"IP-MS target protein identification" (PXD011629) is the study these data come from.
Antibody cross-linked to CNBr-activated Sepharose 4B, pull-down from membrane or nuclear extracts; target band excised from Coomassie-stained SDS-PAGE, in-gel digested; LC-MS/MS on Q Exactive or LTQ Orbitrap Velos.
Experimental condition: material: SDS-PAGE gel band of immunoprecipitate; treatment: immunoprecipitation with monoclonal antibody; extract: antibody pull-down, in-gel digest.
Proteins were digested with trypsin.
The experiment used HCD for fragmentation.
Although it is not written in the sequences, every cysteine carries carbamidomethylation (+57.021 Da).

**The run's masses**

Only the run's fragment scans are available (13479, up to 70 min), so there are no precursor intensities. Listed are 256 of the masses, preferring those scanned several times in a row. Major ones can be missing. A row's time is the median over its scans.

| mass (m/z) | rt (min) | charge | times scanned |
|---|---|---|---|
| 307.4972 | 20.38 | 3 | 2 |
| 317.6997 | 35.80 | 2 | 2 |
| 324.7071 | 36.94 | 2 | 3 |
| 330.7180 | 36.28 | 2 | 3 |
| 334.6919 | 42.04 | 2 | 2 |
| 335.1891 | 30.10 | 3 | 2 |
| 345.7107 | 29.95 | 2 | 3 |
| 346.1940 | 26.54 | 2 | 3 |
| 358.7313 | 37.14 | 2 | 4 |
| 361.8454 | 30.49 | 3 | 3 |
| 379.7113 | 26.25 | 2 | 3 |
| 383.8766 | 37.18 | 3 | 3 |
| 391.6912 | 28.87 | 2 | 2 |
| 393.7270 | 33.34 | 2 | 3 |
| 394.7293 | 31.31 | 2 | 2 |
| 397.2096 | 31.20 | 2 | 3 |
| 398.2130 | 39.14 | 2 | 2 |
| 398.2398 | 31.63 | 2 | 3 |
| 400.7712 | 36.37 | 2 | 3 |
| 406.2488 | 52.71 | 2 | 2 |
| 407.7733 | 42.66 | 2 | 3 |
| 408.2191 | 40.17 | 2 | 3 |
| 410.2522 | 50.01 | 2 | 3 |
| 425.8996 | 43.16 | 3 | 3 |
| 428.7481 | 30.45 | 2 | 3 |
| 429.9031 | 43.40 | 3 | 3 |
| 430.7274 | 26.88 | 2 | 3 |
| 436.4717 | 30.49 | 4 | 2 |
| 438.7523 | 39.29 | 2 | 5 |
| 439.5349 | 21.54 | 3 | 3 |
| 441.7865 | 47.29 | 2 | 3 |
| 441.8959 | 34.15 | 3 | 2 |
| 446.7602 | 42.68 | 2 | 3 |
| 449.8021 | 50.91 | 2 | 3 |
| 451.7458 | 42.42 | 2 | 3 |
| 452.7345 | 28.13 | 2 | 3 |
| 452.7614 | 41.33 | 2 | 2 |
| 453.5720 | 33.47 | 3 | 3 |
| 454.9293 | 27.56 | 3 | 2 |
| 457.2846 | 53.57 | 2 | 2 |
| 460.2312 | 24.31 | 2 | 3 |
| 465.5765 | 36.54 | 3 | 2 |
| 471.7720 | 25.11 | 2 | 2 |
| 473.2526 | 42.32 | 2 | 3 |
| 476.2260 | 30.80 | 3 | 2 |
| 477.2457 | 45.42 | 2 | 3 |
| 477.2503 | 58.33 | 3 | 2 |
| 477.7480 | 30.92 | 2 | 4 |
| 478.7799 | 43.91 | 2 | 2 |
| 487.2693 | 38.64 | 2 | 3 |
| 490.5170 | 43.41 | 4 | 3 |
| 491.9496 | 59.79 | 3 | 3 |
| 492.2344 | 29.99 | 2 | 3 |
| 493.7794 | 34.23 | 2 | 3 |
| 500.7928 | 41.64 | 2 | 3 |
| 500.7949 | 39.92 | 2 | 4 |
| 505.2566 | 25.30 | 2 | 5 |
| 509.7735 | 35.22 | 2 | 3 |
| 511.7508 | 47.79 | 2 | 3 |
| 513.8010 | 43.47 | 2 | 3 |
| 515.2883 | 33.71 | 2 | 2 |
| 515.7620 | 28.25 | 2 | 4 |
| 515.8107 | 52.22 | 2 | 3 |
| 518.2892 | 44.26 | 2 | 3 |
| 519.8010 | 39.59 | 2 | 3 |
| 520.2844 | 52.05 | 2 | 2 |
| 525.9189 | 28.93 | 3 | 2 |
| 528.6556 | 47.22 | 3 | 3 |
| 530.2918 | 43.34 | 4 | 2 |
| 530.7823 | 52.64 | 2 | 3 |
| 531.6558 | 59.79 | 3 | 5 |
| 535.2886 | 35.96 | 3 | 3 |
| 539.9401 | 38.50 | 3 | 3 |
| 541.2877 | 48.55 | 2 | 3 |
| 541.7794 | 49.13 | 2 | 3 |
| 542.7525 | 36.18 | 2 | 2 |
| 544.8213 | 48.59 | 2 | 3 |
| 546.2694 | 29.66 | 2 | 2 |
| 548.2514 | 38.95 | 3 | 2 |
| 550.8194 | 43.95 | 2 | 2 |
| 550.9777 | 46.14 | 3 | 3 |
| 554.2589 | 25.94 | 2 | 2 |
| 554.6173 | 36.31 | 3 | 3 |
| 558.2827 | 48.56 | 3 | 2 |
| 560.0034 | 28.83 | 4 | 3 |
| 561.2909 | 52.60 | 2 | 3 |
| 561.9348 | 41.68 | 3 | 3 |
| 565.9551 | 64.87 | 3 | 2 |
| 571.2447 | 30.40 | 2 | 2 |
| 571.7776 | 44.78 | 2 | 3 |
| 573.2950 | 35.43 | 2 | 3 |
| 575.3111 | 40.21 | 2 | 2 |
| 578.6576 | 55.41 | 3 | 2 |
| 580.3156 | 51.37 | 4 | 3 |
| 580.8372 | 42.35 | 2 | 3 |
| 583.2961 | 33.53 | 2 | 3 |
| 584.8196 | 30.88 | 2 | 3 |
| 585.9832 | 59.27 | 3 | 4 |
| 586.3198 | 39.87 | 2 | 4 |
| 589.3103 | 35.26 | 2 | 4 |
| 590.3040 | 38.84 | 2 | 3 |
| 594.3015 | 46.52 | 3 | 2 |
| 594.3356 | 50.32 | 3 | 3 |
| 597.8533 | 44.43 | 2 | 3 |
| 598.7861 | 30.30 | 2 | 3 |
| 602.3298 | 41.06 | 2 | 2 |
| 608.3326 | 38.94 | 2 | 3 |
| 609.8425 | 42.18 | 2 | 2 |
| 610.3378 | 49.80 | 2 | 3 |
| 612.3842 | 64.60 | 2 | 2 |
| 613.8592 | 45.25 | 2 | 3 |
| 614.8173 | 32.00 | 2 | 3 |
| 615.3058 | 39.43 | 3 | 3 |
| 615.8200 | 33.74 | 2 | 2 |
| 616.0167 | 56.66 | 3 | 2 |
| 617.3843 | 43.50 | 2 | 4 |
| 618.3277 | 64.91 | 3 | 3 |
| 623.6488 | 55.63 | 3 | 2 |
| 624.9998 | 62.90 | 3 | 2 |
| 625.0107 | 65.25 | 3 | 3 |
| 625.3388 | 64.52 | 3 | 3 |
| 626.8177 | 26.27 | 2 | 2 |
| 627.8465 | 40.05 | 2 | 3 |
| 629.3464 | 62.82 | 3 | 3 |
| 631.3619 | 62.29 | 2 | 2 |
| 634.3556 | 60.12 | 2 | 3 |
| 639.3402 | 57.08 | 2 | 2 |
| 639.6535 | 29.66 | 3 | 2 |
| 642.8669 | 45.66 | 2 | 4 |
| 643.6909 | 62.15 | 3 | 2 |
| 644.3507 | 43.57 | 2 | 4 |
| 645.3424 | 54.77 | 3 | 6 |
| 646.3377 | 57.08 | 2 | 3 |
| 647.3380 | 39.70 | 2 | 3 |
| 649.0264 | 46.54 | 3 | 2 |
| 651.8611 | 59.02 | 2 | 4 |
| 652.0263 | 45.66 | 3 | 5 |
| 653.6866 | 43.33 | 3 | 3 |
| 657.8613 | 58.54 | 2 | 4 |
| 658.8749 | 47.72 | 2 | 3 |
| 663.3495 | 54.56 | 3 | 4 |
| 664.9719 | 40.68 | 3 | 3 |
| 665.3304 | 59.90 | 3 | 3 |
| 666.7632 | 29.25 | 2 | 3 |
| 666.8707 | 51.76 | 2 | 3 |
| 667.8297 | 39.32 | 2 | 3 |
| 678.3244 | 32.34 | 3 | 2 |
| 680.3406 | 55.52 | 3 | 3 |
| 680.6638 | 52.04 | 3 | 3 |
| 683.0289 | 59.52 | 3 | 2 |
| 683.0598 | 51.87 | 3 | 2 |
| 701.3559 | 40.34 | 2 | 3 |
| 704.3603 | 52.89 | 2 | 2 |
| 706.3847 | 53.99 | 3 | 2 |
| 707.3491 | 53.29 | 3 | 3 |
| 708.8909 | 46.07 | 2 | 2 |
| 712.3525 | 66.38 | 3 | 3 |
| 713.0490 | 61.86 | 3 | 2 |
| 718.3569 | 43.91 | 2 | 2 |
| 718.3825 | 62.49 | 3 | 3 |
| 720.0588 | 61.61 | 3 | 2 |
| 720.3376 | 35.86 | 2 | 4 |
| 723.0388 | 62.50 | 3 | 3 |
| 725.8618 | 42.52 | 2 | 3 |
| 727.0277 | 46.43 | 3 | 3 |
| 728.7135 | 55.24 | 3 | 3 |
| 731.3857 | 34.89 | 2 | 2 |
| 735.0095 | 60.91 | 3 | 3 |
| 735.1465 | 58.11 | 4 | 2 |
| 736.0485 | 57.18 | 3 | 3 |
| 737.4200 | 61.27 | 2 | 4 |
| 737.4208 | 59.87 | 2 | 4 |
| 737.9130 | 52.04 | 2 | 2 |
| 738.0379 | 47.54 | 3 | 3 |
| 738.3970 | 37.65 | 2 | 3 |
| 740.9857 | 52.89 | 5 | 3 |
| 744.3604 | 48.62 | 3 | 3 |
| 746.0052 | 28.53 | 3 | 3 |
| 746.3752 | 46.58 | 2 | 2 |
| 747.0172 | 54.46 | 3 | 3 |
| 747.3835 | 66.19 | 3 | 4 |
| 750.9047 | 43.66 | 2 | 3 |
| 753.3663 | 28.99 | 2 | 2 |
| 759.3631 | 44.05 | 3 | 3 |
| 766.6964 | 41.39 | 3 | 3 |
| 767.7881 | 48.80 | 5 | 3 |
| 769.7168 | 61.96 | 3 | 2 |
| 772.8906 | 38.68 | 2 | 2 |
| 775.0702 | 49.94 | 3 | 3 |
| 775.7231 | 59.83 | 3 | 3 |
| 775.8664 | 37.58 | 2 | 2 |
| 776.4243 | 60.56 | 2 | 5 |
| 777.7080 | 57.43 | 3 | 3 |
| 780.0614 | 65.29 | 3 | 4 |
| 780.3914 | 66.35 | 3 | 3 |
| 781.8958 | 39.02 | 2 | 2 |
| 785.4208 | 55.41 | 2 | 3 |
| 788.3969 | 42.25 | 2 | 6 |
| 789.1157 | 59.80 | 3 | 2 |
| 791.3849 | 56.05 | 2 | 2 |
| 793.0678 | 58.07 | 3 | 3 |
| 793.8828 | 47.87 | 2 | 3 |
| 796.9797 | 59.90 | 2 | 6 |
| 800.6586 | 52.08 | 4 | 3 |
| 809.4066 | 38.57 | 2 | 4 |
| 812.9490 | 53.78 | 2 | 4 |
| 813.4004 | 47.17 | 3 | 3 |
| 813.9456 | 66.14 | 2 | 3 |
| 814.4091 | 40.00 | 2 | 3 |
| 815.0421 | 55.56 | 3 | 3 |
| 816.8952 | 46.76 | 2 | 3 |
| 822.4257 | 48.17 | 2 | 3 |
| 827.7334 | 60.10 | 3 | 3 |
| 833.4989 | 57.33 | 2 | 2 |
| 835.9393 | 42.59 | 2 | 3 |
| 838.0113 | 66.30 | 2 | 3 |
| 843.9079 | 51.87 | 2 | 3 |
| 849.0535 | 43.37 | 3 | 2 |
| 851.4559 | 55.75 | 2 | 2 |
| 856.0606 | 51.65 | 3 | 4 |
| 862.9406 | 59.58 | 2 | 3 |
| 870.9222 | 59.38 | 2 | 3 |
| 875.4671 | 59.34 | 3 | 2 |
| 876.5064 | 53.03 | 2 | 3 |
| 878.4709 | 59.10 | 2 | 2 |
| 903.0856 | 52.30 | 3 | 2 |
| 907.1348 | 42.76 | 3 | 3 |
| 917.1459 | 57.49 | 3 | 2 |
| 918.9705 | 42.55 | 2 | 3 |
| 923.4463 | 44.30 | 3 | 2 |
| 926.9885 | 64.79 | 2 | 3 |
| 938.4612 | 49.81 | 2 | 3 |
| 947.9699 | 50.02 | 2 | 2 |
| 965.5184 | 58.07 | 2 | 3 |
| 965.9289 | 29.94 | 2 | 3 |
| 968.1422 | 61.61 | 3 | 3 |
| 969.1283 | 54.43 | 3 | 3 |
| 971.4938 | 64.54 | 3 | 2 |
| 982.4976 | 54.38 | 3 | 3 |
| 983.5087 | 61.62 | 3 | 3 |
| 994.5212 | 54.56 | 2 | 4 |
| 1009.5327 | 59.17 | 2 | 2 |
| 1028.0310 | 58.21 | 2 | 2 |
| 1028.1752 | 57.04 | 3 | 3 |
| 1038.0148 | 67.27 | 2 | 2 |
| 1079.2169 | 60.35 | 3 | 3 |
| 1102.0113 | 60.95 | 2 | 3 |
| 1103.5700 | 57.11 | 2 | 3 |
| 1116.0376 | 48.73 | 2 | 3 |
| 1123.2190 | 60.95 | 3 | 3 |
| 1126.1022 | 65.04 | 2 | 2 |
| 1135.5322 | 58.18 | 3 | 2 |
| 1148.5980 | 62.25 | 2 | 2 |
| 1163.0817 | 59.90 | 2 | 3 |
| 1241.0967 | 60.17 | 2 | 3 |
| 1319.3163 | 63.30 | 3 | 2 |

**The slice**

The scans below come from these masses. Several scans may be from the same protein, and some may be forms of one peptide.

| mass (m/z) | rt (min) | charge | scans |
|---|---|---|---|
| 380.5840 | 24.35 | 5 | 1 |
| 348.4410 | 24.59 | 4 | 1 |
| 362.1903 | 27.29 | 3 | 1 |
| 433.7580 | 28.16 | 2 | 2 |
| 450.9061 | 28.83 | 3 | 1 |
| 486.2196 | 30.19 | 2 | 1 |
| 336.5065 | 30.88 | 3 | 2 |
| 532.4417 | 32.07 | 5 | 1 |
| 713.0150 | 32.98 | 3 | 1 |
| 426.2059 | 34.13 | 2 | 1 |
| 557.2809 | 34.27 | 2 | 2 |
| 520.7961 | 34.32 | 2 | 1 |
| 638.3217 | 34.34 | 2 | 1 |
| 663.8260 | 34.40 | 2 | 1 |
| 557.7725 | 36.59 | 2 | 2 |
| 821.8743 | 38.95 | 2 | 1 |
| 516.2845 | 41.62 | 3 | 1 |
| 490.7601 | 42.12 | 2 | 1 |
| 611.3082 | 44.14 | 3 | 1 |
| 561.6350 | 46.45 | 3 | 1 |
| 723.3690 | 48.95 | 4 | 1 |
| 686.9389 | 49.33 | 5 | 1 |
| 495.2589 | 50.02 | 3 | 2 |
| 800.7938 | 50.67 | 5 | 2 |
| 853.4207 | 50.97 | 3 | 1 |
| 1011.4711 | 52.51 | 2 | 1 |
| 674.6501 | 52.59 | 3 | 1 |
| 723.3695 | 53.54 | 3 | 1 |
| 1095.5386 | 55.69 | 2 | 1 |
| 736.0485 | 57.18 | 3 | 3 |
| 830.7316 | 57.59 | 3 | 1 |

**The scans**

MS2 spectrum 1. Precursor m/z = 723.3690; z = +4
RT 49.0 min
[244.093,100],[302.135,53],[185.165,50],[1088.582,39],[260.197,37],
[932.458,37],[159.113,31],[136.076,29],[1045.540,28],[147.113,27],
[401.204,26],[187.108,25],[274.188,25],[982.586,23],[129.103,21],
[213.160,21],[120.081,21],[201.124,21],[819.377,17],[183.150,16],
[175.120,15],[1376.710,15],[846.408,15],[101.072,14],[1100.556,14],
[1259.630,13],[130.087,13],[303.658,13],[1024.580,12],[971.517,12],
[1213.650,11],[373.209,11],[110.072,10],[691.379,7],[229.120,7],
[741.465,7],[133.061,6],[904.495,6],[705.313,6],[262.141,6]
Peak annotations: 147.113 y1 +K; 260.197 y2 +I; 741.465 y6; 971.517 y8 +DD; 1100.556 y9 +E; 1213.650 y10 +L; 1376.710 y11 +Y; 213.160 b2 +VL; 129.103 y1-H2O; 130.087 y1-NH3; 185.165 a2; 101.072 Imm-Q; 136.076 Imm-Y
Call: VLQN[+0.9840]GGDKLETM[+15.9949]PLYLEDDIRPDIK via the M+1 peak
Confidence in the match: 85%
Not ruled out: none found
Source protein: Stearoyl-CoA desaturase (SCD, O00767, Homo sapiens)

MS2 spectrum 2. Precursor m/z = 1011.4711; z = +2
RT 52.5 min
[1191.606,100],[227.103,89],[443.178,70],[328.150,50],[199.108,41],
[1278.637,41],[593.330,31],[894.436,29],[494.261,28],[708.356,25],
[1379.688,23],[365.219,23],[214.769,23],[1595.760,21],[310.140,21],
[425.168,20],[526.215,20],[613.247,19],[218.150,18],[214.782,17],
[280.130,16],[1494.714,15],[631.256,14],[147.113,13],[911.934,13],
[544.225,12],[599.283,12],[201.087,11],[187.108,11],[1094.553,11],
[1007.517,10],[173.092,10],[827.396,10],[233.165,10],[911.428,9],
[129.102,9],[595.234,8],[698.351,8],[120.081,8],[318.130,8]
Peak annotations: 147.113 y1 +K; 218.150 y2 +A; 365.219 y3 +F; 494.261 y4 +E; 593.330 y5 +V; 708.356 y6 +D; 894.436 y7 +W; 1007.517 y8 +L; 1094.553 y9 +S; 1191.606 y10 +P; 1278.637 y11 +S; 1379.688 y12 +T; 1494.714 y13 +D; 1595.760 y14 +T; 911.428 y16²⁺ +PE; 201.087 b2 +EA; 129.102 y1-H2O; 280.130 b3-H2O; 173.092 a2; 199.108 int. PE-CO; 227.103 int. PE; 310.140 int. PET-H2O; 318.130 int. TDT; 328.150 int. PET; 443.178 int. PETD; 544.225 int. PETDT; 599.283 int. PSLWD; 631.256 int. PETDTS; 698.351 int. PSLWDV; 120.081 Imm-F; 911.934 y16²⁺ 13C
Call: EAPETDTSPSLWDVEFAK
Confidence in the match: 99%
Not ruled out: none found
Source protein: Small ribosomal subunit protein mS31 (MRPS31, Q92665, Homo sapiens)

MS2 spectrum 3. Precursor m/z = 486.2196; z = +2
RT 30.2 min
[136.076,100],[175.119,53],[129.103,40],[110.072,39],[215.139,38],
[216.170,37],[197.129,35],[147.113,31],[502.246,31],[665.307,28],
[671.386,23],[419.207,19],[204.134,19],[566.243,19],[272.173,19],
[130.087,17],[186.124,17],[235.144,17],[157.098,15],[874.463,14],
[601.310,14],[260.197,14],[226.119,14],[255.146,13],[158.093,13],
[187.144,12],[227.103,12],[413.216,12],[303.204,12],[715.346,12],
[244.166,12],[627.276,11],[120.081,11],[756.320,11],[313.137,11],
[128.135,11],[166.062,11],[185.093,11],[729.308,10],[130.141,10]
Peak annotations: 175.119 y1 +R; 272.173 y2 +P; 419.207 y3 +M[+15.9949]; 566.243 y4 +M[+15.9949]; 729.308 y5 +Y; 158.093 y1-NH3; 255.146 y2-NH3; 502.246 y4-CH4SO; 665.307 y5-CH4SO; 215.139 a2; 136.076 Imm-Y
Call: ELYM[+15.9949]M[+15.9949]PR
Confidence in the match: 99%
Not ruled out: none found
Source protein: Surfeit locus protein 1 (SURF1, Q15526, Homo sapiens)

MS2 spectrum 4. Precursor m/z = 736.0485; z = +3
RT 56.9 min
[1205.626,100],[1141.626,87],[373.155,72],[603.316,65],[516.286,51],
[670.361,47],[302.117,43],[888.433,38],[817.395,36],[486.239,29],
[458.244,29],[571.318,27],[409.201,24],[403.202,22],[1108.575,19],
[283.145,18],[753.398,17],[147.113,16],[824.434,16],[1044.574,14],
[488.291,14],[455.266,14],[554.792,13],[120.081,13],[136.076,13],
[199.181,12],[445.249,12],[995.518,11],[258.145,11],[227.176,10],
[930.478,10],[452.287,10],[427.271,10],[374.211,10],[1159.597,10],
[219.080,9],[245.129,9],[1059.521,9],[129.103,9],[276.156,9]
Peak annotations: 147.113 y1 +K; 1108.575 y9; 554.792 y9²⁺; 1205.626 y10 +P; 603.316 y10²⁺; 888.433 b7; 129.103 y1-H2O; 824.434 b7-CH4SO; 136.076 Imm-Y
Call: M[+15.9949]LERDNILPPEWLSSVYK
Confidence in the match: 45%
Not ruled out: none found
Source protein: Germ cell-less homolog 1 (Drosophila) (gmcl1, Q6NYQ2, Danio rerio), if the peptide is right

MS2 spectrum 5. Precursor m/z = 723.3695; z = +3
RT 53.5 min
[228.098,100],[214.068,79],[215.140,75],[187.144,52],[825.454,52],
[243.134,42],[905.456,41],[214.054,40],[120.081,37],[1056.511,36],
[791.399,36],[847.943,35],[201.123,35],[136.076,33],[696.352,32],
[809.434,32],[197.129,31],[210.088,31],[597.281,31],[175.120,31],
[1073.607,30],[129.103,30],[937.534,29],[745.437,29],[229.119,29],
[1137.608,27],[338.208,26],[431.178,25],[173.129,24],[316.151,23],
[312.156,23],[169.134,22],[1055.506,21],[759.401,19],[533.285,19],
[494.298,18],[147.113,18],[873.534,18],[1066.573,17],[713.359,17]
Peak annotations: 175.120 y1 +R; 597.281 y4 +M[+15.9949]FQ; 696.352 y5 +V; 809.434 y6 +L; 937.534 y7 +K; 1066.573 y8 +E; 1137.608 y9 +A; 791.399 y13²⁺; 847.943 y14²⁺ +L; 905.456 y15²⁺ +D; 533.285 y4-CH4SO; 745.437 y6-CH4SO; 873.534 y7-CH4SO; 1073.607 y9-CH4SO; 759.401 y13-CH4SO²⁺; 228.098 b3-H2O; 316.151 int. DLS; 431.178 int. DLSD; 120.081 Imm-F
Call: GSTLDLSDLEAEKLVM[+15.9949]FQR
Confidence in the match: 99%
Not ruled out: none found
Source protein: Stearoyl-CoA desaturase (SCD, O00767, Homo sapiens)

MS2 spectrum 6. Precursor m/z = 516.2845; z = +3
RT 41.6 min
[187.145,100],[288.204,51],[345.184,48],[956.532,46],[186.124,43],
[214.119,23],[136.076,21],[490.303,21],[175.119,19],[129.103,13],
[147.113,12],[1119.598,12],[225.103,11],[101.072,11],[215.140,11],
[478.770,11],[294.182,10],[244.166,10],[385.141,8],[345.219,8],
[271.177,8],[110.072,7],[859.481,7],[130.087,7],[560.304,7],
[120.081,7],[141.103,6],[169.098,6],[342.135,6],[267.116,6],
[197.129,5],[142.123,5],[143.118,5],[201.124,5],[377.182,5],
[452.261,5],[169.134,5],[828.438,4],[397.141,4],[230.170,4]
Peak annotations: 147.113 y1 +K; 244.166 y2 +P; 859.481 y7; 956.532 y8 +P; 478.770 y8²⁺; 1119.598 y9 +Y; 560.304 y9²⁺; 215.140 b2 +TI; 129.103 y1-H2O; 130.087 y1-NH3; 197.129 b2-H2O; 187.145 a2; 186.124 int. NV-CO; 214.119 int. NV; 377.182 int. NVY; 452.261 int. RPTP; 120.081 Imm-F; 136.076 Imm-Y
Call: TINVYPNFRPTPK
Confidence in the match: 99%
Not ruled out: none found
Source protein: NADH dehydrogenase [ubiquinone] 1 beta subcomplex subunit 4 (NDUFB4, O95168, Homo sapiens)

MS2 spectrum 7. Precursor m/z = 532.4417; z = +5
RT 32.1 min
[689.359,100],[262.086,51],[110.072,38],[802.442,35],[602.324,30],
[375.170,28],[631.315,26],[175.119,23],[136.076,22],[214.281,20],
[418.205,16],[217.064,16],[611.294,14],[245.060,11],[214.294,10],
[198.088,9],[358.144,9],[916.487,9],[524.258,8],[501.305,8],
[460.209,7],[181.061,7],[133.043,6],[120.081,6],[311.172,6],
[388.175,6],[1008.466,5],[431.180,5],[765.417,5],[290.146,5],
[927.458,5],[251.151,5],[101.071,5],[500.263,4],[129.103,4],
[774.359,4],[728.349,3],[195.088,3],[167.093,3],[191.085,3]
Peak annotations: 175.119 y1 +R; 524.258 y3 +WY; 611.294 y4 +S; 774.359 y5 +Y; 1008.466 y7 +PH; 631.315 y9²⁺ +PR; 728.349 y11²⁺ +GH; 191.085 a2; 101.071 Imm-Q; 110.072 Imm-H; 133.043 Imm-C(cam); 136.076 Imm-Y
Call: M[+15.9949]ATLHCQESEGHPRPHYSWYR
Confidence in the match: 90%
Not ruled out: none found
Source protein: Junctional adhesion molecule C (JAM3, Q9BX67, Homo sapiens)
Looks chimeric with: M[+15.9949]NLSAIQDR, charge 2, m/z 532.26; its peaks: 262.086 b2; 290.146 y2; 375.170 b3; 418.205 y3; 602.324 y5; 689.359 y6; 802.442 y7; 916.487 y8

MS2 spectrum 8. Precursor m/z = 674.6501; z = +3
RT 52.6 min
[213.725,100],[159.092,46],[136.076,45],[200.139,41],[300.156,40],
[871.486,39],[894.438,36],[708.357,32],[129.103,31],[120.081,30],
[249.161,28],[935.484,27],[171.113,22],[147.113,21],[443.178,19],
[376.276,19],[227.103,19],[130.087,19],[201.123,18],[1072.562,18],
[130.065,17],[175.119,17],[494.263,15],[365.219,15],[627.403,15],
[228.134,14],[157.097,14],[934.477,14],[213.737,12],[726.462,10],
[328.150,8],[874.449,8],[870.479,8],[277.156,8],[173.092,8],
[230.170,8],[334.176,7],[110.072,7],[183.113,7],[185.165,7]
The same neutral mass as scan 2, at another charge and at about the same time. The peaks in common include scan 2's y1, y3, y4, y6 and y7.
Peak annotations: 147.113 y1 +K; 365.219 y3 +FA; 183.113 y3²⁺; 494.263 y4 +E; 708.357 y6 +DV; 894.438 y7 +W; 129.103 y1-H2O; 130.087 y1-NH3; 200.139 y2-H2O; 201.123 y2-NH3; 173.092 a2; 328.150 int. PET; 443.178 int. PETD; 120.081 Imm-F; 159.092 Imm-W
Call: EAPETDTSPSLWDVEFAK
Confidence in the match: 90%
Not ruled out: none found
Source protein: Small ribosomal subunit protein mS31 (MRPS31, Q92665, Homo sapiens)

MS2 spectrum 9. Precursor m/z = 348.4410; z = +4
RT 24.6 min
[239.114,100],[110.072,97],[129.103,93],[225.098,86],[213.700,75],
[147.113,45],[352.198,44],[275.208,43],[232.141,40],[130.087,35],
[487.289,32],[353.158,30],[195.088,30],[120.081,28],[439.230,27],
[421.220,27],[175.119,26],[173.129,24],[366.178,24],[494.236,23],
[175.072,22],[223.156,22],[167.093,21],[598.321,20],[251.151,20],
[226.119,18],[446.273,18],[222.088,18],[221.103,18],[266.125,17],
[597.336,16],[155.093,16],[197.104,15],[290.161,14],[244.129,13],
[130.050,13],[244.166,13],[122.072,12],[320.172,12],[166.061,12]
Peak annotations: 147.113 y1 +K; 275.208 y2 +K; 487.289 y4 +PD; 239.114 b2 +TH; 352.198 b3 +L; 439.230 b4 +S; 129.103 y1-H2O; 130.087 y1-NH3; 597.336 y5-H2O; 598.321 y5-NH3; 221.103 b2-H2O; 421.220 b4-H2O; 197.104 int. SH-CO; 223.156 int. HL-CO; 225.098 int. SH; 226.119 int. QP; 244.129 int. DK; 251.151 int. HL; 266.125 int. HQ; 353.158 int. SHQ; 110.072 Imm-H
Call: THLSLSHQPDKK
Confidence in the match: 99%
Not ruled out: none found
Source protein: Monofunctional C1-tetrahydrofolate synthase, mitochondrial (MTHFD1L, Q6UB35, Homo sapiens)

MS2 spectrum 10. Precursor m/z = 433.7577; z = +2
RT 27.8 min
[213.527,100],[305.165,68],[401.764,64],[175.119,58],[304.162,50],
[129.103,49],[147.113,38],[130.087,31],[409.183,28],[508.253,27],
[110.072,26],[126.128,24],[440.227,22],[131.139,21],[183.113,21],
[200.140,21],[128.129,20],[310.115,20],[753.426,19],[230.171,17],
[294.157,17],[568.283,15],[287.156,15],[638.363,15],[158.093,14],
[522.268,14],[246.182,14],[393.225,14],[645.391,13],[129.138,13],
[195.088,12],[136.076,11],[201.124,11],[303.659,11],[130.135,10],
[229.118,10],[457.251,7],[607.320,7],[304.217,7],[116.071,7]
Peak annotations: -
Call: no peptide assigned

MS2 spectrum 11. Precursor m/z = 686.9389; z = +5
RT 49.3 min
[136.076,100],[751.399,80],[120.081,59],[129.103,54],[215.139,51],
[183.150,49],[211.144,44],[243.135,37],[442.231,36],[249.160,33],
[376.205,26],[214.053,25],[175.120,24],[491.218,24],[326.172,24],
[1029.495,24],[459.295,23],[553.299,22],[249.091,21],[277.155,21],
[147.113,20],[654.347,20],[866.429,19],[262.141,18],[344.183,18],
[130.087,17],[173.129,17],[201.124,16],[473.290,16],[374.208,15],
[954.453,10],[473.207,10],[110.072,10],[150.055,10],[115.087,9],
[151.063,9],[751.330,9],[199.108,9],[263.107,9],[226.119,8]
Peak annotations: 147.113 y1 +K; 262.141 y2 +D; 553.299 y4 +YK; 277.155 y4²⁺; 654.347 y5 +T; 751.399 y6 +P; 376.205 y6²⁺; 866.429 y7 +D; 1029.495 y8 +Y; 243.135 b2 +LE; 344.183 b3 +T; 491.218 b4 +M[+15.9949]; 129.103 y1-H2O; 130.087 y1-NH3; 326.172 b3-H2O; 473.207 b4-H2O; 215.139 a2; 183.150 int. PL-CO; 199.108 int. PT; 211.144 int. PL; 249.091 int. TM[+15.9949]; 374.208 int. PLY; 136.076 Imm-Y
Call: LETM[+15.9949]PLYLEDDIRPDIKDDIYDPTYKDK
Confidence in the match: 90%
Not ruled out: none found
Source protein: Stearoyl-CoA desaturase (SCD, O00767, Homo sapiens)

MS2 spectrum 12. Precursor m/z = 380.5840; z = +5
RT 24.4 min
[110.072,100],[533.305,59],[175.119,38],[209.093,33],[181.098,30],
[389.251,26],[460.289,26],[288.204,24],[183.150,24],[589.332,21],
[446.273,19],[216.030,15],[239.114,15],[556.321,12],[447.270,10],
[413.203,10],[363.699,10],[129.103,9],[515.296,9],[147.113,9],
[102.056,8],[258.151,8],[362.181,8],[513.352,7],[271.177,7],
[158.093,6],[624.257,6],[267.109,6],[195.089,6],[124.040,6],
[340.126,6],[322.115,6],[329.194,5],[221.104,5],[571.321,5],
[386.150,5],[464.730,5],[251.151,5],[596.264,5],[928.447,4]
Peak annotations: 175.119 y1 +R; 288.204 y2 +L; 389.251 y3 +T; 460.289 y4 +A; 589.332 y5 +E; 363.699 y6²⁺ +H; 928.447 y8 +SD; 464.730 y8²⁺; 239.114 b2 +TH; 386.150 b3 +M[+15.9949]; 624.257 b5 +TH; 158.093 y1-NH3; 271.177 y2-NH3; 571.321 y5-H2O; 221.104 b2-H2O; 596.264 a5; 267.109 int. HE; 322.115 int. SDH-H2O; 340.126 int. SDH; 413.203 int. PISD; 102.056 Imm-E; 110.072 Imm-H
Call: THM[+15.9949]THHPISDHEATLR
Confidence in the match: 99%
Not ruled out: none found
Source protein: HLA class I histocompatibility antigen, A alpha chain (HLA-A, P04439, Homo sapiens) (or a close relative)

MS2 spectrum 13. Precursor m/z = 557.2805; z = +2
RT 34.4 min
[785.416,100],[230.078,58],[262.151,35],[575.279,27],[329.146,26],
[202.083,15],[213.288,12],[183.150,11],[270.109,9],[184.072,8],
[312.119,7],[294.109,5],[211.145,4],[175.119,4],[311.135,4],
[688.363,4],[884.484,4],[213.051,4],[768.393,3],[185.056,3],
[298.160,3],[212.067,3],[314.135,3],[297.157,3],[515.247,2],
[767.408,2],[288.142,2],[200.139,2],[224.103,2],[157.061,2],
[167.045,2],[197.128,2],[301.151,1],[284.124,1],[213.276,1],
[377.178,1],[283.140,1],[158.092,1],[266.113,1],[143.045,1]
Peak annotations: 175.119 y1 +R; 262.151 y2 +S; 377.178 y3 +D; 575.279 y5 +PT; 288.142 y5²⁺; 688.363 y6 +L; 785.416 y7 +P; 884.484 y8 +V; 230.078 b2 +ND; 329.146 b3 +V; 158.092 y1-NH3; 767.408 y7-H2O; 768.393 y7-NH3; 212.067 b2-H2O; 213.051 b2-NH3; 311.135 b3-H2O; 312.119 b3-NH3; 202.083 a2; 301.151 a3; 183.150 int. PL-CO; 197.128 int. VP; 211.145 int. PL; 314.135 int. PTD
Call: NDVPLPTDSR
Confidence in the match: 99%
Not ruled out: none found
Source protein: Junctional adhesion molecule C (JAM3, Q9BX67, Homo sapiens)

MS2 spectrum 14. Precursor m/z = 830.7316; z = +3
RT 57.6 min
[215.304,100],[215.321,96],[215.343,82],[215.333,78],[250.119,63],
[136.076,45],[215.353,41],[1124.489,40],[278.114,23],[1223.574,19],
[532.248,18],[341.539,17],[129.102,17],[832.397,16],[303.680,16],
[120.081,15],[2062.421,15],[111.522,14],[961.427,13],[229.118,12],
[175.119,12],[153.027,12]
Peak annotations: 175.119 y1 +R; 532.248 y5; 832.397 y8 +GKD; 961.427 y9 +E; 1124.489 y10 +Y; 1223.574 y11 +V; 278.114 b2 +NY; 250.119 a2; 136.076 Imm-Y
Call: NYLDAIYDVTVVYEGKDDGGQR
Confidence in the match: 90%
Not ruled out: none found
Source protein: 1-acyl-sn-glycerol-3-phosphate acyltransferase epsilon (AGPAT5, Q9NUQ2, Homo sapiens)

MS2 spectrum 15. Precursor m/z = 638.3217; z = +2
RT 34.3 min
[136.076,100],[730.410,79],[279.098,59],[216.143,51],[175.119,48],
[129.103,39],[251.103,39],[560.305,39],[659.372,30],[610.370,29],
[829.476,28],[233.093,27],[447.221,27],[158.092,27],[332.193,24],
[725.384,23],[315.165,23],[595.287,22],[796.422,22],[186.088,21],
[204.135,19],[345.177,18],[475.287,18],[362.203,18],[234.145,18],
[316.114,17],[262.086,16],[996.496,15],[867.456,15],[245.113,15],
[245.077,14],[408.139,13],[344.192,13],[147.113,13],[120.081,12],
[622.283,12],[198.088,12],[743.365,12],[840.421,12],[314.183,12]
Peak annotations: 147.113 y1 +K; 204.135 y2 +G; 332.193 y3 +Q; 447.221 y4 +D; 560.305 y5 +L; 659.372 y6 +V; 730.410 y7 +A; 829.476 y8 +V; 186.088 b2 +NA; 129.103 y1-H2O; 314.183 y3-H2O; 315.165 y3-NH3; 158.092 a2
Call: NANM[+15.9949]VAVLDQGK
Confidence in the match: 99%
Not ruled out: none found
Source protein: ATP-binding cassette sub-family B member 10, mitochondrial (ABCB10, Q9NRK6, Homo sapiens)

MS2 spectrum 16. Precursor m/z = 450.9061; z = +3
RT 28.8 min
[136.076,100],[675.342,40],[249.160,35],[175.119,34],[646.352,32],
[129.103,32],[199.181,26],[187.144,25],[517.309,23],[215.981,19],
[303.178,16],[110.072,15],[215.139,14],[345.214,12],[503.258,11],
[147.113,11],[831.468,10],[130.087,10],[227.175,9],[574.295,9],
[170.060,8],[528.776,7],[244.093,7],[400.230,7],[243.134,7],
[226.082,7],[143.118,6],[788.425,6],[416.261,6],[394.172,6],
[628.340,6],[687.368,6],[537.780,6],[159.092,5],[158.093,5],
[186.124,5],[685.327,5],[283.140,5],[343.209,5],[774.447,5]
Peak annotations: 175.119 y1 +R; 303.178 y2 +Q; 416.261 y3 +L; 517.309 y4 +T; 646.352 y5 +E; 774.447 y6 +K; 831.468 y7 +G; 537.780 y9²⁺ +EN; 158.093 y1-NH3; 628.340 y5-H2O; 528.776 y9-H2O²⁺; 249.160 a2; 186.124 int. GK; 187.144 int. TL-CO; 215.139 int. TL; 226.082 int. EN-H2O; 243.134 int. LE; 244.093 int. EN; 136.076 Imm-Y
Call: YLENGKETLQR
Confidence in the match: 99%
Not ruled out: none found
Source protein: HLA class I histocompatibility antigen, A alpha chain (HLA-A, P04439, Homo sapiens) (or a close relative)

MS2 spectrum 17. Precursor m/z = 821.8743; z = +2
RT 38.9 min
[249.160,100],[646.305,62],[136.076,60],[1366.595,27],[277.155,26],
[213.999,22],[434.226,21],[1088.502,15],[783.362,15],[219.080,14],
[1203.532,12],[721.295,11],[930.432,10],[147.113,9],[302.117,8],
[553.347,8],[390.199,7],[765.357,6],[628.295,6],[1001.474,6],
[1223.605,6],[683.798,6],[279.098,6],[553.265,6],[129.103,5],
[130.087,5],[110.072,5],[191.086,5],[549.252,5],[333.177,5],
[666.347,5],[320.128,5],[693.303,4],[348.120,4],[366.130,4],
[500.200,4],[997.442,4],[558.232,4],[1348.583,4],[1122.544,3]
Peak annotations: 147.113 y1 +K; 333.177 y3 +GE; 434.226 y4 +T; 549.252 y5 +D; 646.305 y6 +P; 783.362 y7 +H; 930.432 y8 +F; 1001.474 y9 +A; 1088.502 y10 +S; 1203.532 y11 +D; 1366.595 y12 +Y; 683.798 y12²⁺; 277.155 b2 +YI; 997.442 b8; 129.103 y1-H2O; 130.087 y1-NH3; 628.295 y6-H2O; 765.357 y7-H2O; 1348.583 y12-H2O; 249.160 a2; 279.098 int. YD; 348.120 int. YDS-H2O; 366.130 int. YDS; 500.200 int. PDTGE; 110.072 Imm-H; 136.076 Imm-Y
Call: YIYDSAFHPDTGEK
Confidence in the match: 99%
Not ruled out: none found
Source protein: Sideroflexin-1 (SFXN1, Q9H9B4, Homo sapiens)

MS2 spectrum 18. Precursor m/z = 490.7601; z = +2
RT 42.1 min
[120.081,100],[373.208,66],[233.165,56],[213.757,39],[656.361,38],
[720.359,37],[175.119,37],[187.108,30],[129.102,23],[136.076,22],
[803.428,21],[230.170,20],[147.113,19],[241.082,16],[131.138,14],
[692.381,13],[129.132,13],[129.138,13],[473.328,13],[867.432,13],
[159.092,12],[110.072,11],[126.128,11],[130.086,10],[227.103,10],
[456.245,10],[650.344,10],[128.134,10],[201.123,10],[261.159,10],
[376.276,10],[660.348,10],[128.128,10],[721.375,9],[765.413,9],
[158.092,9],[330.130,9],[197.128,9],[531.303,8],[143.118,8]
Peak annotations: 147.113 y1 +K; 373.208 y3 +PE; 720.359 y6 +SLM[+15.9949]; 867.432 y7 +F; 261.159 b2 +IF; 129.102 y1-H2O; 130.086 y1-NH3; 456.245 y4-CH4SO; 656.361 y6-CH4SO; 803.428 y7-CH4SO; 233.165 a2; 120.081 Imm-F
Call: IFSLM[+15.9949]PEK
Confidence in the match: 99%
Not ruled out: none found
Source protein: Small ribosomal subunit protein mS39 (PTCD3, Q96EY7, Homo sapiens)

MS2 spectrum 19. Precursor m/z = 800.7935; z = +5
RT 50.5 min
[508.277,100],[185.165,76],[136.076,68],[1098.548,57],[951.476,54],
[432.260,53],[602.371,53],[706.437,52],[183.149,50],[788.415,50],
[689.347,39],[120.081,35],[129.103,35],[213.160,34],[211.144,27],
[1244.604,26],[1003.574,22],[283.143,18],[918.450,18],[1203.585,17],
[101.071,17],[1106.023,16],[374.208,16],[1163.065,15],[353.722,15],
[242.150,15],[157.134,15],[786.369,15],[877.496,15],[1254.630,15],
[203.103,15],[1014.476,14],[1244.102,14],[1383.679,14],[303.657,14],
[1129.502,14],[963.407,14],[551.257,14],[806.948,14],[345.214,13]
Peak annotations: 508.277 y4; 786.369 y6 +YD; 1014.476 y8 +DI; 1129.502 y9 +D; 1106.023 y18²⁺; 1244.102 y20²⁺ +YL; 213.160 b2 +VL; 129.103 y1-H2O; 951.476 b17-NH3²⁺; 185.165 a2; 374.208 int. PLY; 101.071 Imm-Q; 136.076 Imm-Y; 1244.604 y20²⁺ 13C
Call: VLQN[+0.9840]GGDKLETM[+15.9949]PLYLEDDIRPDIKDDIYDPTYK
Confidence in the match: 40%
Not ruled out: none found
Source protein: Stearoyl-CoA desaturase (SCD, O00767, Homo sapiens), if the peptide is right

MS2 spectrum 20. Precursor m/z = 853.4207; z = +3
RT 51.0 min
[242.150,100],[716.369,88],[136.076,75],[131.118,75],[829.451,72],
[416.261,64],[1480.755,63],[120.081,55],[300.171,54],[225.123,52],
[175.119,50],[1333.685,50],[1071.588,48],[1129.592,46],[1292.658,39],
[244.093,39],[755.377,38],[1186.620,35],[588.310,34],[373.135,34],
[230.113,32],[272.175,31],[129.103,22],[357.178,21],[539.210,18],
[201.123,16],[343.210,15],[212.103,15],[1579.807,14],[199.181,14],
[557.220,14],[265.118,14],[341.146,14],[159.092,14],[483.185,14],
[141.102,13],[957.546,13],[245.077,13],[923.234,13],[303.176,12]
Peak annotations: 175.119 y1 +R; 303.176 y3 +AG; 416.261 y4 +L; 588.310 y6 +GD; 716.369 y7 +Q; 829.451 y8 +I; 957.546 y9 +K; 1071.588 y10 +N; 1186.620 y11 +D; 1333.685 y12 +F; 1480.755 y13 +F; 242.150 b2 +IQ; 357.178 b3 +D; 225.123 b2-NH3; 212.103 int. QT-H2O; 230.113 int. QT; 244.093 int. QD; 245.077 int. DE; 265.118 int. TY; 373.135 int. QDE; 120.081 Imm-F; 136.076 Imm-Y
Call: IQDEQTTYVFFDNKIQGDLAGR
Confidence in the match: 99%
Not ruled out: none found
Source protein: Junctional adhesion molecule C (JAM3, Q9BX67, Homo sapiens)

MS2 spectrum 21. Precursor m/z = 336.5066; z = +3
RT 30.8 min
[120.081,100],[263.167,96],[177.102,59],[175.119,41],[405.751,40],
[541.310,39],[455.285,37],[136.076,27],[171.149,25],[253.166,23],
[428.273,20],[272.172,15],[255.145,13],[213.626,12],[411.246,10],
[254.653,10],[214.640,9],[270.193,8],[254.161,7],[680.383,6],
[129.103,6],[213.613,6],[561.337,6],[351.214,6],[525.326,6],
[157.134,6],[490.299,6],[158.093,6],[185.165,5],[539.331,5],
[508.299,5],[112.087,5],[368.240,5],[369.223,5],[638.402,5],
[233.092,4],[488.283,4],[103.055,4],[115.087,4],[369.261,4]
Peak annotations: 175.119 y1 +R; 428.273 y3 +PR; 214.640 y3²⁺; 525.326 y4 +P; 263.167 y4²⁺; 158.093 y1-NH3; 411.246 y3-NH3; 508.299 y4-NH3; 254.653 y4-NH3²⁺; 177.102 a2; 254.161 int. PR; 351.214 int. PPR; 112.087 Imm-R-NH3; 120.081 Imm-F; 136.076 Imm-Y
Call: GFYDPPRR
Confidence in the match: 90%
Not ruled out: none found
Source protein: Heterogeneous nuclear ribonucleoprotein H3 (HNRNPH3, P31942, Homo sapiens)

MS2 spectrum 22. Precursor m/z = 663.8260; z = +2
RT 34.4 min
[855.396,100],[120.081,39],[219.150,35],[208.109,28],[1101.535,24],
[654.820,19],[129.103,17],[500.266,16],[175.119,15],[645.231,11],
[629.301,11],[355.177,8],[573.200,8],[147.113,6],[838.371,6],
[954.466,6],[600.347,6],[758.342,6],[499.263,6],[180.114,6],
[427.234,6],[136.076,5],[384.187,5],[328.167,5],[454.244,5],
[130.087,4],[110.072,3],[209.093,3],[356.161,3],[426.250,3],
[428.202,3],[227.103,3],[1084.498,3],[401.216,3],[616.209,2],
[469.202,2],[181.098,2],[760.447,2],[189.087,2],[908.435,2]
Peak annotations: 175.119 y1 +R; 401.216 y3 +PE; 629.301 y5 +NN; 758.342 y6 +E; 855.396 y7 +P; 428.202 y7²⁺; 954.466 y8 +V; 1101.535 y9 +F; 384.187 y3-NH3; 838.371 y7-NH3; 1084.498 y9-NH3; 208.109 b2-H2O; 209.093 b2-NH3; 355.177 b3-H2O; 356.161 b3-NH3; 454.244 b4-H2O; 908.435 b8-H2O; 654.820 prec-H2O²⁺; 227.103 int. PE; 120.081 Imm-F
Call: QPFVPENNPER
Confidence in the match: 99%
Not ruled out: none found
Source protein: Surfeit locus protein 1 (SURF1, Q15526, Homo sapiens)

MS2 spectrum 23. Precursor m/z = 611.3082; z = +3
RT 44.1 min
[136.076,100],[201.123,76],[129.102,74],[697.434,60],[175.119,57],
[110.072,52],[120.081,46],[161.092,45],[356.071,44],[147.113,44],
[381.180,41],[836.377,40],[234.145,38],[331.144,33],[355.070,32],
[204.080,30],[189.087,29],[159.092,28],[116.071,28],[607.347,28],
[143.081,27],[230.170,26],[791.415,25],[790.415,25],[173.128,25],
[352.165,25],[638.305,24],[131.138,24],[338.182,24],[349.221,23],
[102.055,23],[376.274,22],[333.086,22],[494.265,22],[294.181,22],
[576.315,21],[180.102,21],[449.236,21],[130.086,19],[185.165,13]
Peak annotations: 147.113 y1 +K; 234.145 y2 +S; 381.180 y3 +M[+15.9949]; 494.265 y4 +I; 607.347 y5 +L; 189.087 b2 +TS; 129.102 y1-H2O; 130.086 y1-NH3; 161.092 a2; 102.055 Imm-E; 110.072 Imm-H
Call: TSLEEHQSALELIM[+15.9949]SK
Confidence in the match: 90%
Not ruled out: none found
Source protein: FGFR1 oncogene partner 2 (FGFR1OP2, Q9NVK5, Homo sapiens)

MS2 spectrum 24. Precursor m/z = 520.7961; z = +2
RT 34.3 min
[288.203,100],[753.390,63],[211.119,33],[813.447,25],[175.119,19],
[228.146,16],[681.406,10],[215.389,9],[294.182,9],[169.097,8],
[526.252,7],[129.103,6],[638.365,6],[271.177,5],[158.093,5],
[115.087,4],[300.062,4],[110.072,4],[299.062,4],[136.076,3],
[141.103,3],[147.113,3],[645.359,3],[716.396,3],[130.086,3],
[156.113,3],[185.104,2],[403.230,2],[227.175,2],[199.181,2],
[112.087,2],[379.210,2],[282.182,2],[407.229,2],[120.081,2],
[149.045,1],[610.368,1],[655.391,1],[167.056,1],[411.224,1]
Peak annotations: 175.119 y1 +R; 288.203 y2 +L; 716.396 y6; 813.447 y7 +P; 407.229 y7²⁺; 228.146 b2 +AR; 753.390 b7; 158.093 y1-NH3; 271.177 y2-NH3; 211.119 b2-NH3; 526.252 int. PGPHH; 110.072 Imm-H; 112.087 Imm-R-NH3
Call: ARPGPHHLR
Confidence in the match: 60%
Not ruled out: none found

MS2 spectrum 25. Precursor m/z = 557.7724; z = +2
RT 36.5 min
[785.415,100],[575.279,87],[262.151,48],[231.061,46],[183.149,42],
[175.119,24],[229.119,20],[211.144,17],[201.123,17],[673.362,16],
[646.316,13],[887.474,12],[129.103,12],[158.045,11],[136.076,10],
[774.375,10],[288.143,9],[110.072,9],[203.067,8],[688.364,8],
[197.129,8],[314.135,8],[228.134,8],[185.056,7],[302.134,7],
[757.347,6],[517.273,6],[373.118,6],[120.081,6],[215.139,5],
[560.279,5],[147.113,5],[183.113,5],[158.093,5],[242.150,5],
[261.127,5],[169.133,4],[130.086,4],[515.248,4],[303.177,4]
Relative to scan 13, this peptide measures about 0.98 Da heavier. The peaks in common include that scan's y1, y2, y5, y5²⁺, y6 and y7. Moved by the same mass: that scan's b2 to 231.061.
Peak annotations: 175.119 y1 +R; 262.151 y2 +S; 575.279 y5 +PTD; 288.143 y5²⁺; 688.364 y6 +L; 785.415 y7 +P; 231.061 b2 +N[+0.9840]D; 158.093 y1-NH3; 203.067 a2; 302.134 a3; 169.133 int. VP-CO; 183.149 int. PL-CO; 197.129 int. VP; 211.144 int. PL; 314.135 int. PTD
Call: N[+0.9840]DVPLPTDSR
Confidence in the match: 98%
Not ruled out: none found
Source protein: Junctional adhesion molecule C (JAM3, Q9BX67, Homo sapiens)

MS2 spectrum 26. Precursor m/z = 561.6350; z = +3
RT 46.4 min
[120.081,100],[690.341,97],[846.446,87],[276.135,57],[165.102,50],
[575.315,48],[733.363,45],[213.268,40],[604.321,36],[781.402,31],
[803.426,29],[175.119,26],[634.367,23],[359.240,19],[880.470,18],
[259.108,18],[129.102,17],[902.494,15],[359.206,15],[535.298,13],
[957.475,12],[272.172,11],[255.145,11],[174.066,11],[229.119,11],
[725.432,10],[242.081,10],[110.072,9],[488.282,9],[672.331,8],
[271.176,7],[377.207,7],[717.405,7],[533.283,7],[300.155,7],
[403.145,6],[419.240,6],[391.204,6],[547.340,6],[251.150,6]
Peak annotations: 175.119 y1 +R; 359.240 y3 +AL; 488.282 y4 +E; 575.315 y5 +S; 690.341 y6 +D; 803.426 y7 +L; 902.494 y8 +V; 535.298 b5; 634.367 b6 +V; 781.402 b7 +M[+15.9949]; 391.204 b7²⁺; 880.470 b8 +V; 271.176 y2-NH3; 672.331 y6-H2O; 717.405 b7-CH4SO; 129.102 a2; 403.145 int. DSEA; 110.072 Imm-H
Call: GVLHQVM[+15.9949]VLDSEALR
Confidence in the match: 99%
Not ruled out: none found
Source protein: DnaJ homolog subfamily C member 11 (DNAJC11, Q9NVH1, Homo sapiens)
Looks chimeric with: FQIEANFPR, charge 2, m/z 561.29; its peaks: 272.172 y2; 276.135 b2; 419.240 y3; 533.283 y4; 604.321 y5; 733.363 y6; 846.446 y7

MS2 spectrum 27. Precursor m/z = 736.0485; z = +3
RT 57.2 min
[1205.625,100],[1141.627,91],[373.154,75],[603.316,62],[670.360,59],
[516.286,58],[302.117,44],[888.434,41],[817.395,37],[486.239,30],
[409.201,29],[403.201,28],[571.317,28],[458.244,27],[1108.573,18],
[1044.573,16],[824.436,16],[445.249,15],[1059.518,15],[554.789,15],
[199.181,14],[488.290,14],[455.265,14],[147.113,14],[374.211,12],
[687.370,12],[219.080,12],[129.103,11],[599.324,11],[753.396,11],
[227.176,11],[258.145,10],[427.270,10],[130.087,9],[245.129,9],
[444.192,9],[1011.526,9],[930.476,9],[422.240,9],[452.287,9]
Peak annotations: 147.113 y1 +K; 1011.526 y8; 1108.573 y9 +P; 554.789 y9²⁺; 1205.625 y10 +P; 603.316 y10²⁺; 227.176 b2 +IL; 817.395 b8; 888.434 b9 +A; 129.103 y1-H2O; 130.087 y1-NH3; 258.145 y2-H2O; 687.370 y6-CH4SO; 1044.573 y9-CH4SO; 1141.627 y10-CH4SO; 571.317 y10-CH4SO²⁺; 199.181 a2; 455.265 int. IPPF
Call: ILMAAPGM[+31.9898]AIPPFIM[+15.9949]NTLEK
Confidence in the match: 20%
Not ruled out: ILM[+31.9898]AAPGMAIPPFIM[+15.9949]NTLEK, 20%
Positional isomers that this scan does not fully resolve.
Source protein: Sideroflexin-1 (SFXN1, Q9H9B4, Homo sapiens), if the peptide is right

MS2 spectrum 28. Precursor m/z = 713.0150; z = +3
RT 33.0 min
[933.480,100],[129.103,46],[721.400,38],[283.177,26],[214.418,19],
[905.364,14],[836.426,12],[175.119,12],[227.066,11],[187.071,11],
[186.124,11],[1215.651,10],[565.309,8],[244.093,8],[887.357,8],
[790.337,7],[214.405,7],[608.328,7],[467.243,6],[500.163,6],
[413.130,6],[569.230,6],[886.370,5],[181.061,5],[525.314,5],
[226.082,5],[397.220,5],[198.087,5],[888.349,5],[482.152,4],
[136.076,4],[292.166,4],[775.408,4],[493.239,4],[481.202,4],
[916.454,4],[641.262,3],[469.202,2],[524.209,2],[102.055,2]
Peak annotations: 175.119 y1 +R; 565.309 y4 +NYI; 721.400 y6 +GV; 836.426 y7 +D; 933.480 y8 +P; 467.243 y8²⁺; 1215.651 y11 +PGK; 608.328 y11²⁺; 244.093 b2 +QD; 916.454 y8-NH3; 226.082 b2-H2O; 227.066 b2-NH3; 413.130 b4-NH3; 500.163 b5-NH3; 790.337 b7-H2O; 905.364 b8-NH3; 186.124 int. GK; 187.071 int. GE; 283.177 int. PGK; 292.166 int. YK; 397.220 int. KNPG; 493.239 int. SYKN; 102.055 Imm-E; 136.076 Imm-Y
Call: QDGESYKNPGKPDGVNYIR
Confidence in the match: 90%
Not ruled out: none found
Source protein: Junctional adhesion molecule C (JAM3, Q9BX67, Homo sapiens)

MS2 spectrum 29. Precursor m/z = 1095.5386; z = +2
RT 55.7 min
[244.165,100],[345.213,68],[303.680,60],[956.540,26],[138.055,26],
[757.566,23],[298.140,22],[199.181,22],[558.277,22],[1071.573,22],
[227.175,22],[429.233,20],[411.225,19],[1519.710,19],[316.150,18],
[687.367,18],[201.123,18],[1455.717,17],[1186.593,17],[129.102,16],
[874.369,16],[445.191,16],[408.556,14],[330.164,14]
Peak annotations: 244.165 y2 +PK; 345.213 y3 +T; 687.367 y6 +NDI; 956.540 y9 +GLV; 1071.573 y10 +D; 1186.593 y11 +D; 1519.710 y13 +WM[+15.9949]; 227.175 b2 +LI; 429.233 b4 +DS; 129.102 y1-H2O; 1455.717 y13-CH4SO; 411.225 b4-H2O; 199.181 a2; 201.123 int. SL; 298.140 int. IDS-H2O; 316.150 int. IDS; 330.164 int. SLE; 445.191 int. DSLE
Call: LIDSLEWM[+15.9949]DDGLVNDITPK
Confidence in the match: 99%
Not ruled out: none found
Source protein: Fatty acyl-CoA reductase 1 (FAR1, Q8WVX9, Homo sapiens)

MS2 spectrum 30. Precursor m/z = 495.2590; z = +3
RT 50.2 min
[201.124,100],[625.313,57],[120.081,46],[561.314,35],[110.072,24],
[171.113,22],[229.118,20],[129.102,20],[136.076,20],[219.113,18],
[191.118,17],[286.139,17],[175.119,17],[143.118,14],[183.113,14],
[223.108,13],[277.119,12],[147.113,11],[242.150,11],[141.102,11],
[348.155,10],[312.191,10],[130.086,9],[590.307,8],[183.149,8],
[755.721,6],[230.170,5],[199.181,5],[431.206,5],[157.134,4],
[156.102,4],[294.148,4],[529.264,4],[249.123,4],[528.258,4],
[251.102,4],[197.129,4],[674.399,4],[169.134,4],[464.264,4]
Peak annotations: 147.113 y1 +K; 294.148 y2 +M[+15.9949]; 431.206 y3 +H; 528.258 y4 +P; 625.313 y5 +P; 229.118 b2 +DL; 286.139 b3 +G; 129.102 y1-H2O; 130.086 y1-NH3; 277.119 y2-NH3; 464.264 y4-CH4SO; 561.314 y5-CH4SO; 674.399 y6-CH4SO; 201.124 a2; 143.118 int. LG-CO; 171.113 int. LG; 191.118 int. AF-CO; 219.113 int. AF; 242.150 int. GLA; 348.155 int. AFE; 110.072 Imm-H; 120.081 Imm-F
Call: DLGLAFEIPPHM[+15.9949]K
Confidence in the match: 99%
Not ruled out: none found
Source protein: ATP-dependent RNA helicase DDX1 (DDX1, Q92499, Homo sapiens)

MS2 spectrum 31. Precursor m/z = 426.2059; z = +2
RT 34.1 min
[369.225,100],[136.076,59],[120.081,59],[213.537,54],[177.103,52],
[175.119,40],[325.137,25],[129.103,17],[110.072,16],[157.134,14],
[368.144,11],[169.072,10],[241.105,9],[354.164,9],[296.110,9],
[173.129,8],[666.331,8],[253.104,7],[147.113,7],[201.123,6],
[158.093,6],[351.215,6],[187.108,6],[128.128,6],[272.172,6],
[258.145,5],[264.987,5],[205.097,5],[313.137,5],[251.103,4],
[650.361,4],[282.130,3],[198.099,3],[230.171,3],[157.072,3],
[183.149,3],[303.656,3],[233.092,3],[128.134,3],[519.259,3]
Relative to scan 21, this peptide measures about 156.10 Da lighter. The peaks in common include that scan's y1. Moved by the same mass: that scan's y3 to 272.172 (y2 here), y4 to 369.225 (y3 here).
Peak annotations: 175.119 y1 +R; 272.172 y2 +P; 369.225 y3 +P; 205.097 b2 +GF; 158.093 y1-NH3; 351.215 y3-H2O; 177.103 a2; 120.081 Imm-F; 136.076 Imm-Y
Call: GFYDPPR
Confidence in the match: 80%
Not ruled out: none found
Source protein: Heterogeneous nuclear ribonucleoprotein H3 (HNRNPH3, P31942, Homo sapiens), if the peptide is right

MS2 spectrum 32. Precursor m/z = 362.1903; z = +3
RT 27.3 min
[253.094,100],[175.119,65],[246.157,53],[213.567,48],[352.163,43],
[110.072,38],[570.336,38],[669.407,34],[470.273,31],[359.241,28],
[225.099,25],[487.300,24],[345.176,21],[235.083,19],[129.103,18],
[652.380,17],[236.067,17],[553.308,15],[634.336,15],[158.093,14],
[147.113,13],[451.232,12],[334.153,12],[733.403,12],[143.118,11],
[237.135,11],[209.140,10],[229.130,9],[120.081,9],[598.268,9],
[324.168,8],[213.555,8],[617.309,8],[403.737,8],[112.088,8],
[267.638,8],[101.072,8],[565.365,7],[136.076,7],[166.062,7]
Peak annotations: 175.119 y1 +R; 246.157 y2 +A; 359.241 y3 +L; 487.300 y4 +Q; 634.336 y5 +M[+15.9949]; 733.403 y6 +V; 352.163 b3 +VDH; 451.232 b4 +V; 598.268 b5 +M[+15.9949]; 158.093 y1-NH3; 229.130 y2-NH3; 470.273 y4-NH3; 570.336 y5-CH4SO; 617.309 y5-NH3; 669.407 y6-CH4SO; 334.153 b3-H2O; 324.168 a3; 209.140 int. HV-CO; 225.099 int. DH-CO; 237.135 int. HV; 253.094 int. DH; 101.072 Imm-Q; 110.072 Imm-H; 112.088 Imm-R-NH3
Call: VDHVM[+15.9949]QLAR
Confidence in the match: 99%
Not ruled out: none found
Source protein: ATP-binding cassette sub-family B member 10, mitochondrial (ABCB10, Q9NRK6, Homo sapiens)

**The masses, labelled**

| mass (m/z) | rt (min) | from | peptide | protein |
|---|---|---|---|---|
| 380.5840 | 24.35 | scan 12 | THM[+15.9949]THHPISDHEATLR | HLA-A (or a close relative) |
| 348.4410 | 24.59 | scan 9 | THLSLSHQPDKK | MTHFD1L |
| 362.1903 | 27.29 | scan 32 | VDHVM[+15.9949]QLAR | ABCB10 |
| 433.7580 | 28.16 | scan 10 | no label | - |
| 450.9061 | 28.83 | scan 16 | YLENGKETLQR | HLA-A (or a close relative) |
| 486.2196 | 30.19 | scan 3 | ELYM[+15.9949]M[+15.9949]PR | SURF1 |
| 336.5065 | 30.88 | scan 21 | GFYDPPRR | HNRNPH3 |
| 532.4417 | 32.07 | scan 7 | M[+15.9949]ATLHCQESEGHPRPHYSWYR | JAM3 |
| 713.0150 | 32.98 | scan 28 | QDGESYKNPGKPDGVNYIR | JAM3 |
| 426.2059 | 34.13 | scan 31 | GFYDPPR (uncertain) | HNRNPH3, if the peptide is right |
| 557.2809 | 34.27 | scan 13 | NDVPLPTDSR | JAM3 |
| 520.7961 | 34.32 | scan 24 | ARPGPHHLR (uncertain) | - |
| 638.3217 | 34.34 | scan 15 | NANM[+15.9949]VAVLDQGK | ABCB10 |
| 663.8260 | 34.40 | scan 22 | QPFVPENNPER | SURF1 |
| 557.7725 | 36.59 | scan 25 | N[+0.9840]DVPLPTDSR | JAM3 |
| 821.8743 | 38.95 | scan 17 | YIYDSAFHPDTGEK | SFXN1 |
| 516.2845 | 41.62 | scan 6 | TINVYPNFRPTPK | NDUFB4 |
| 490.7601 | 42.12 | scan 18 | IFSLM[+15.9949]PEK | PTCD3 |
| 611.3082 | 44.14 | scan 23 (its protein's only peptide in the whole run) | TSLEEHQSALELIM[+15.9949]SK | FGFR1OP2 (rests on one peptide) |
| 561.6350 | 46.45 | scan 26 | GVLHQVM[+15.9949]VLDSEALR | DNAJC11 |
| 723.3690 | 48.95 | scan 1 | VLQN[+0.9840]GGDKLETM[+15.9949]PLYLEDDIRPDIK via the M+1 peak | SCD |
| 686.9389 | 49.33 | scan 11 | LETM[+15.9949]PLYLEDDIRPDIKDDIYDPTYKDK | SCD |
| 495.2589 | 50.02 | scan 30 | DLGLAFEIPPHM[+15.9949]K | DDX1 |
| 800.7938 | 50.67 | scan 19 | VLQN[+0.9840]GGDKLETM[+15.9949]PLYLEDDIRPDIKDDIYDPTYK (only a guess) | SCD, if the peptide is right |
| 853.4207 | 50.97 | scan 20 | IQDEQTTYVFFDNKIQGDLAGR | JAM3 |
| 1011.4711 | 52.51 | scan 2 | EAPETDTSPSLWDVEFAK | MRPS31 |
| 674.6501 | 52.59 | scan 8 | EAPETDTSPSLWDVEFAK | MRPS31 |
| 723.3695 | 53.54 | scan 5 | GSTLDLSDLEAEKLVM[+15.9949]FQR | SCD |
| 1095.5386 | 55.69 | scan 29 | LIDSLEWM[+15.9949]DDGLVNDITPK | FAR1 |
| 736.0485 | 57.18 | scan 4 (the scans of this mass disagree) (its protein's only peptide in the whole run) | M[+15.9949]LERDNILPPEWLSSVYK (only a guess) | gmcl1, if the peptide is right (rests on one peptide) |
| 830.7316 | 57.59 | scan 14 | NYLDAIYDVTVVYEGKDDGGQR | AGPAT5 |

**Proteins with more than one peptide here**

- Scans 1, 5 and 11: 3 peptides of Stearoyl-CoA desaturase (SCD, O00767, Homo sapiens). These scans cover residues 27-62 and 197-215 of its 359 residues. Scan 19 may belong here too.
- Scans 3 and 22: 2 peptides of Surfeit locus protein 1 (SURF1, Q15526, Homo sapiens). These scans cover residues 131-137 and 214-224 of its 300 residues.
- Scans 7, 13, 20, 25 and 28: 4 peptides of Junctional adhesion molecule C (JAM3, Q9BX67, Homo sapiens). These scans cover residues 70-91, 155-185 and 277-295 of its 310 residues.
- Scans 12 and 16: 2 peptides of HLA class I histocompatibility antigen, A alpha chain (HLA-A, P04439, Homo sapiens). These scans cover residues 195-205 and 211-226 of its 365 residues. Each could also come from a close relative.
- Scans 15 and 32: 2 peptides of ATP-binding cassette sub-family B member 10, mitochondrial (ABCB10, Q9NRK6, Homo sapiens). These scans cover residues 381-389 and 697-708 of its 738 residues.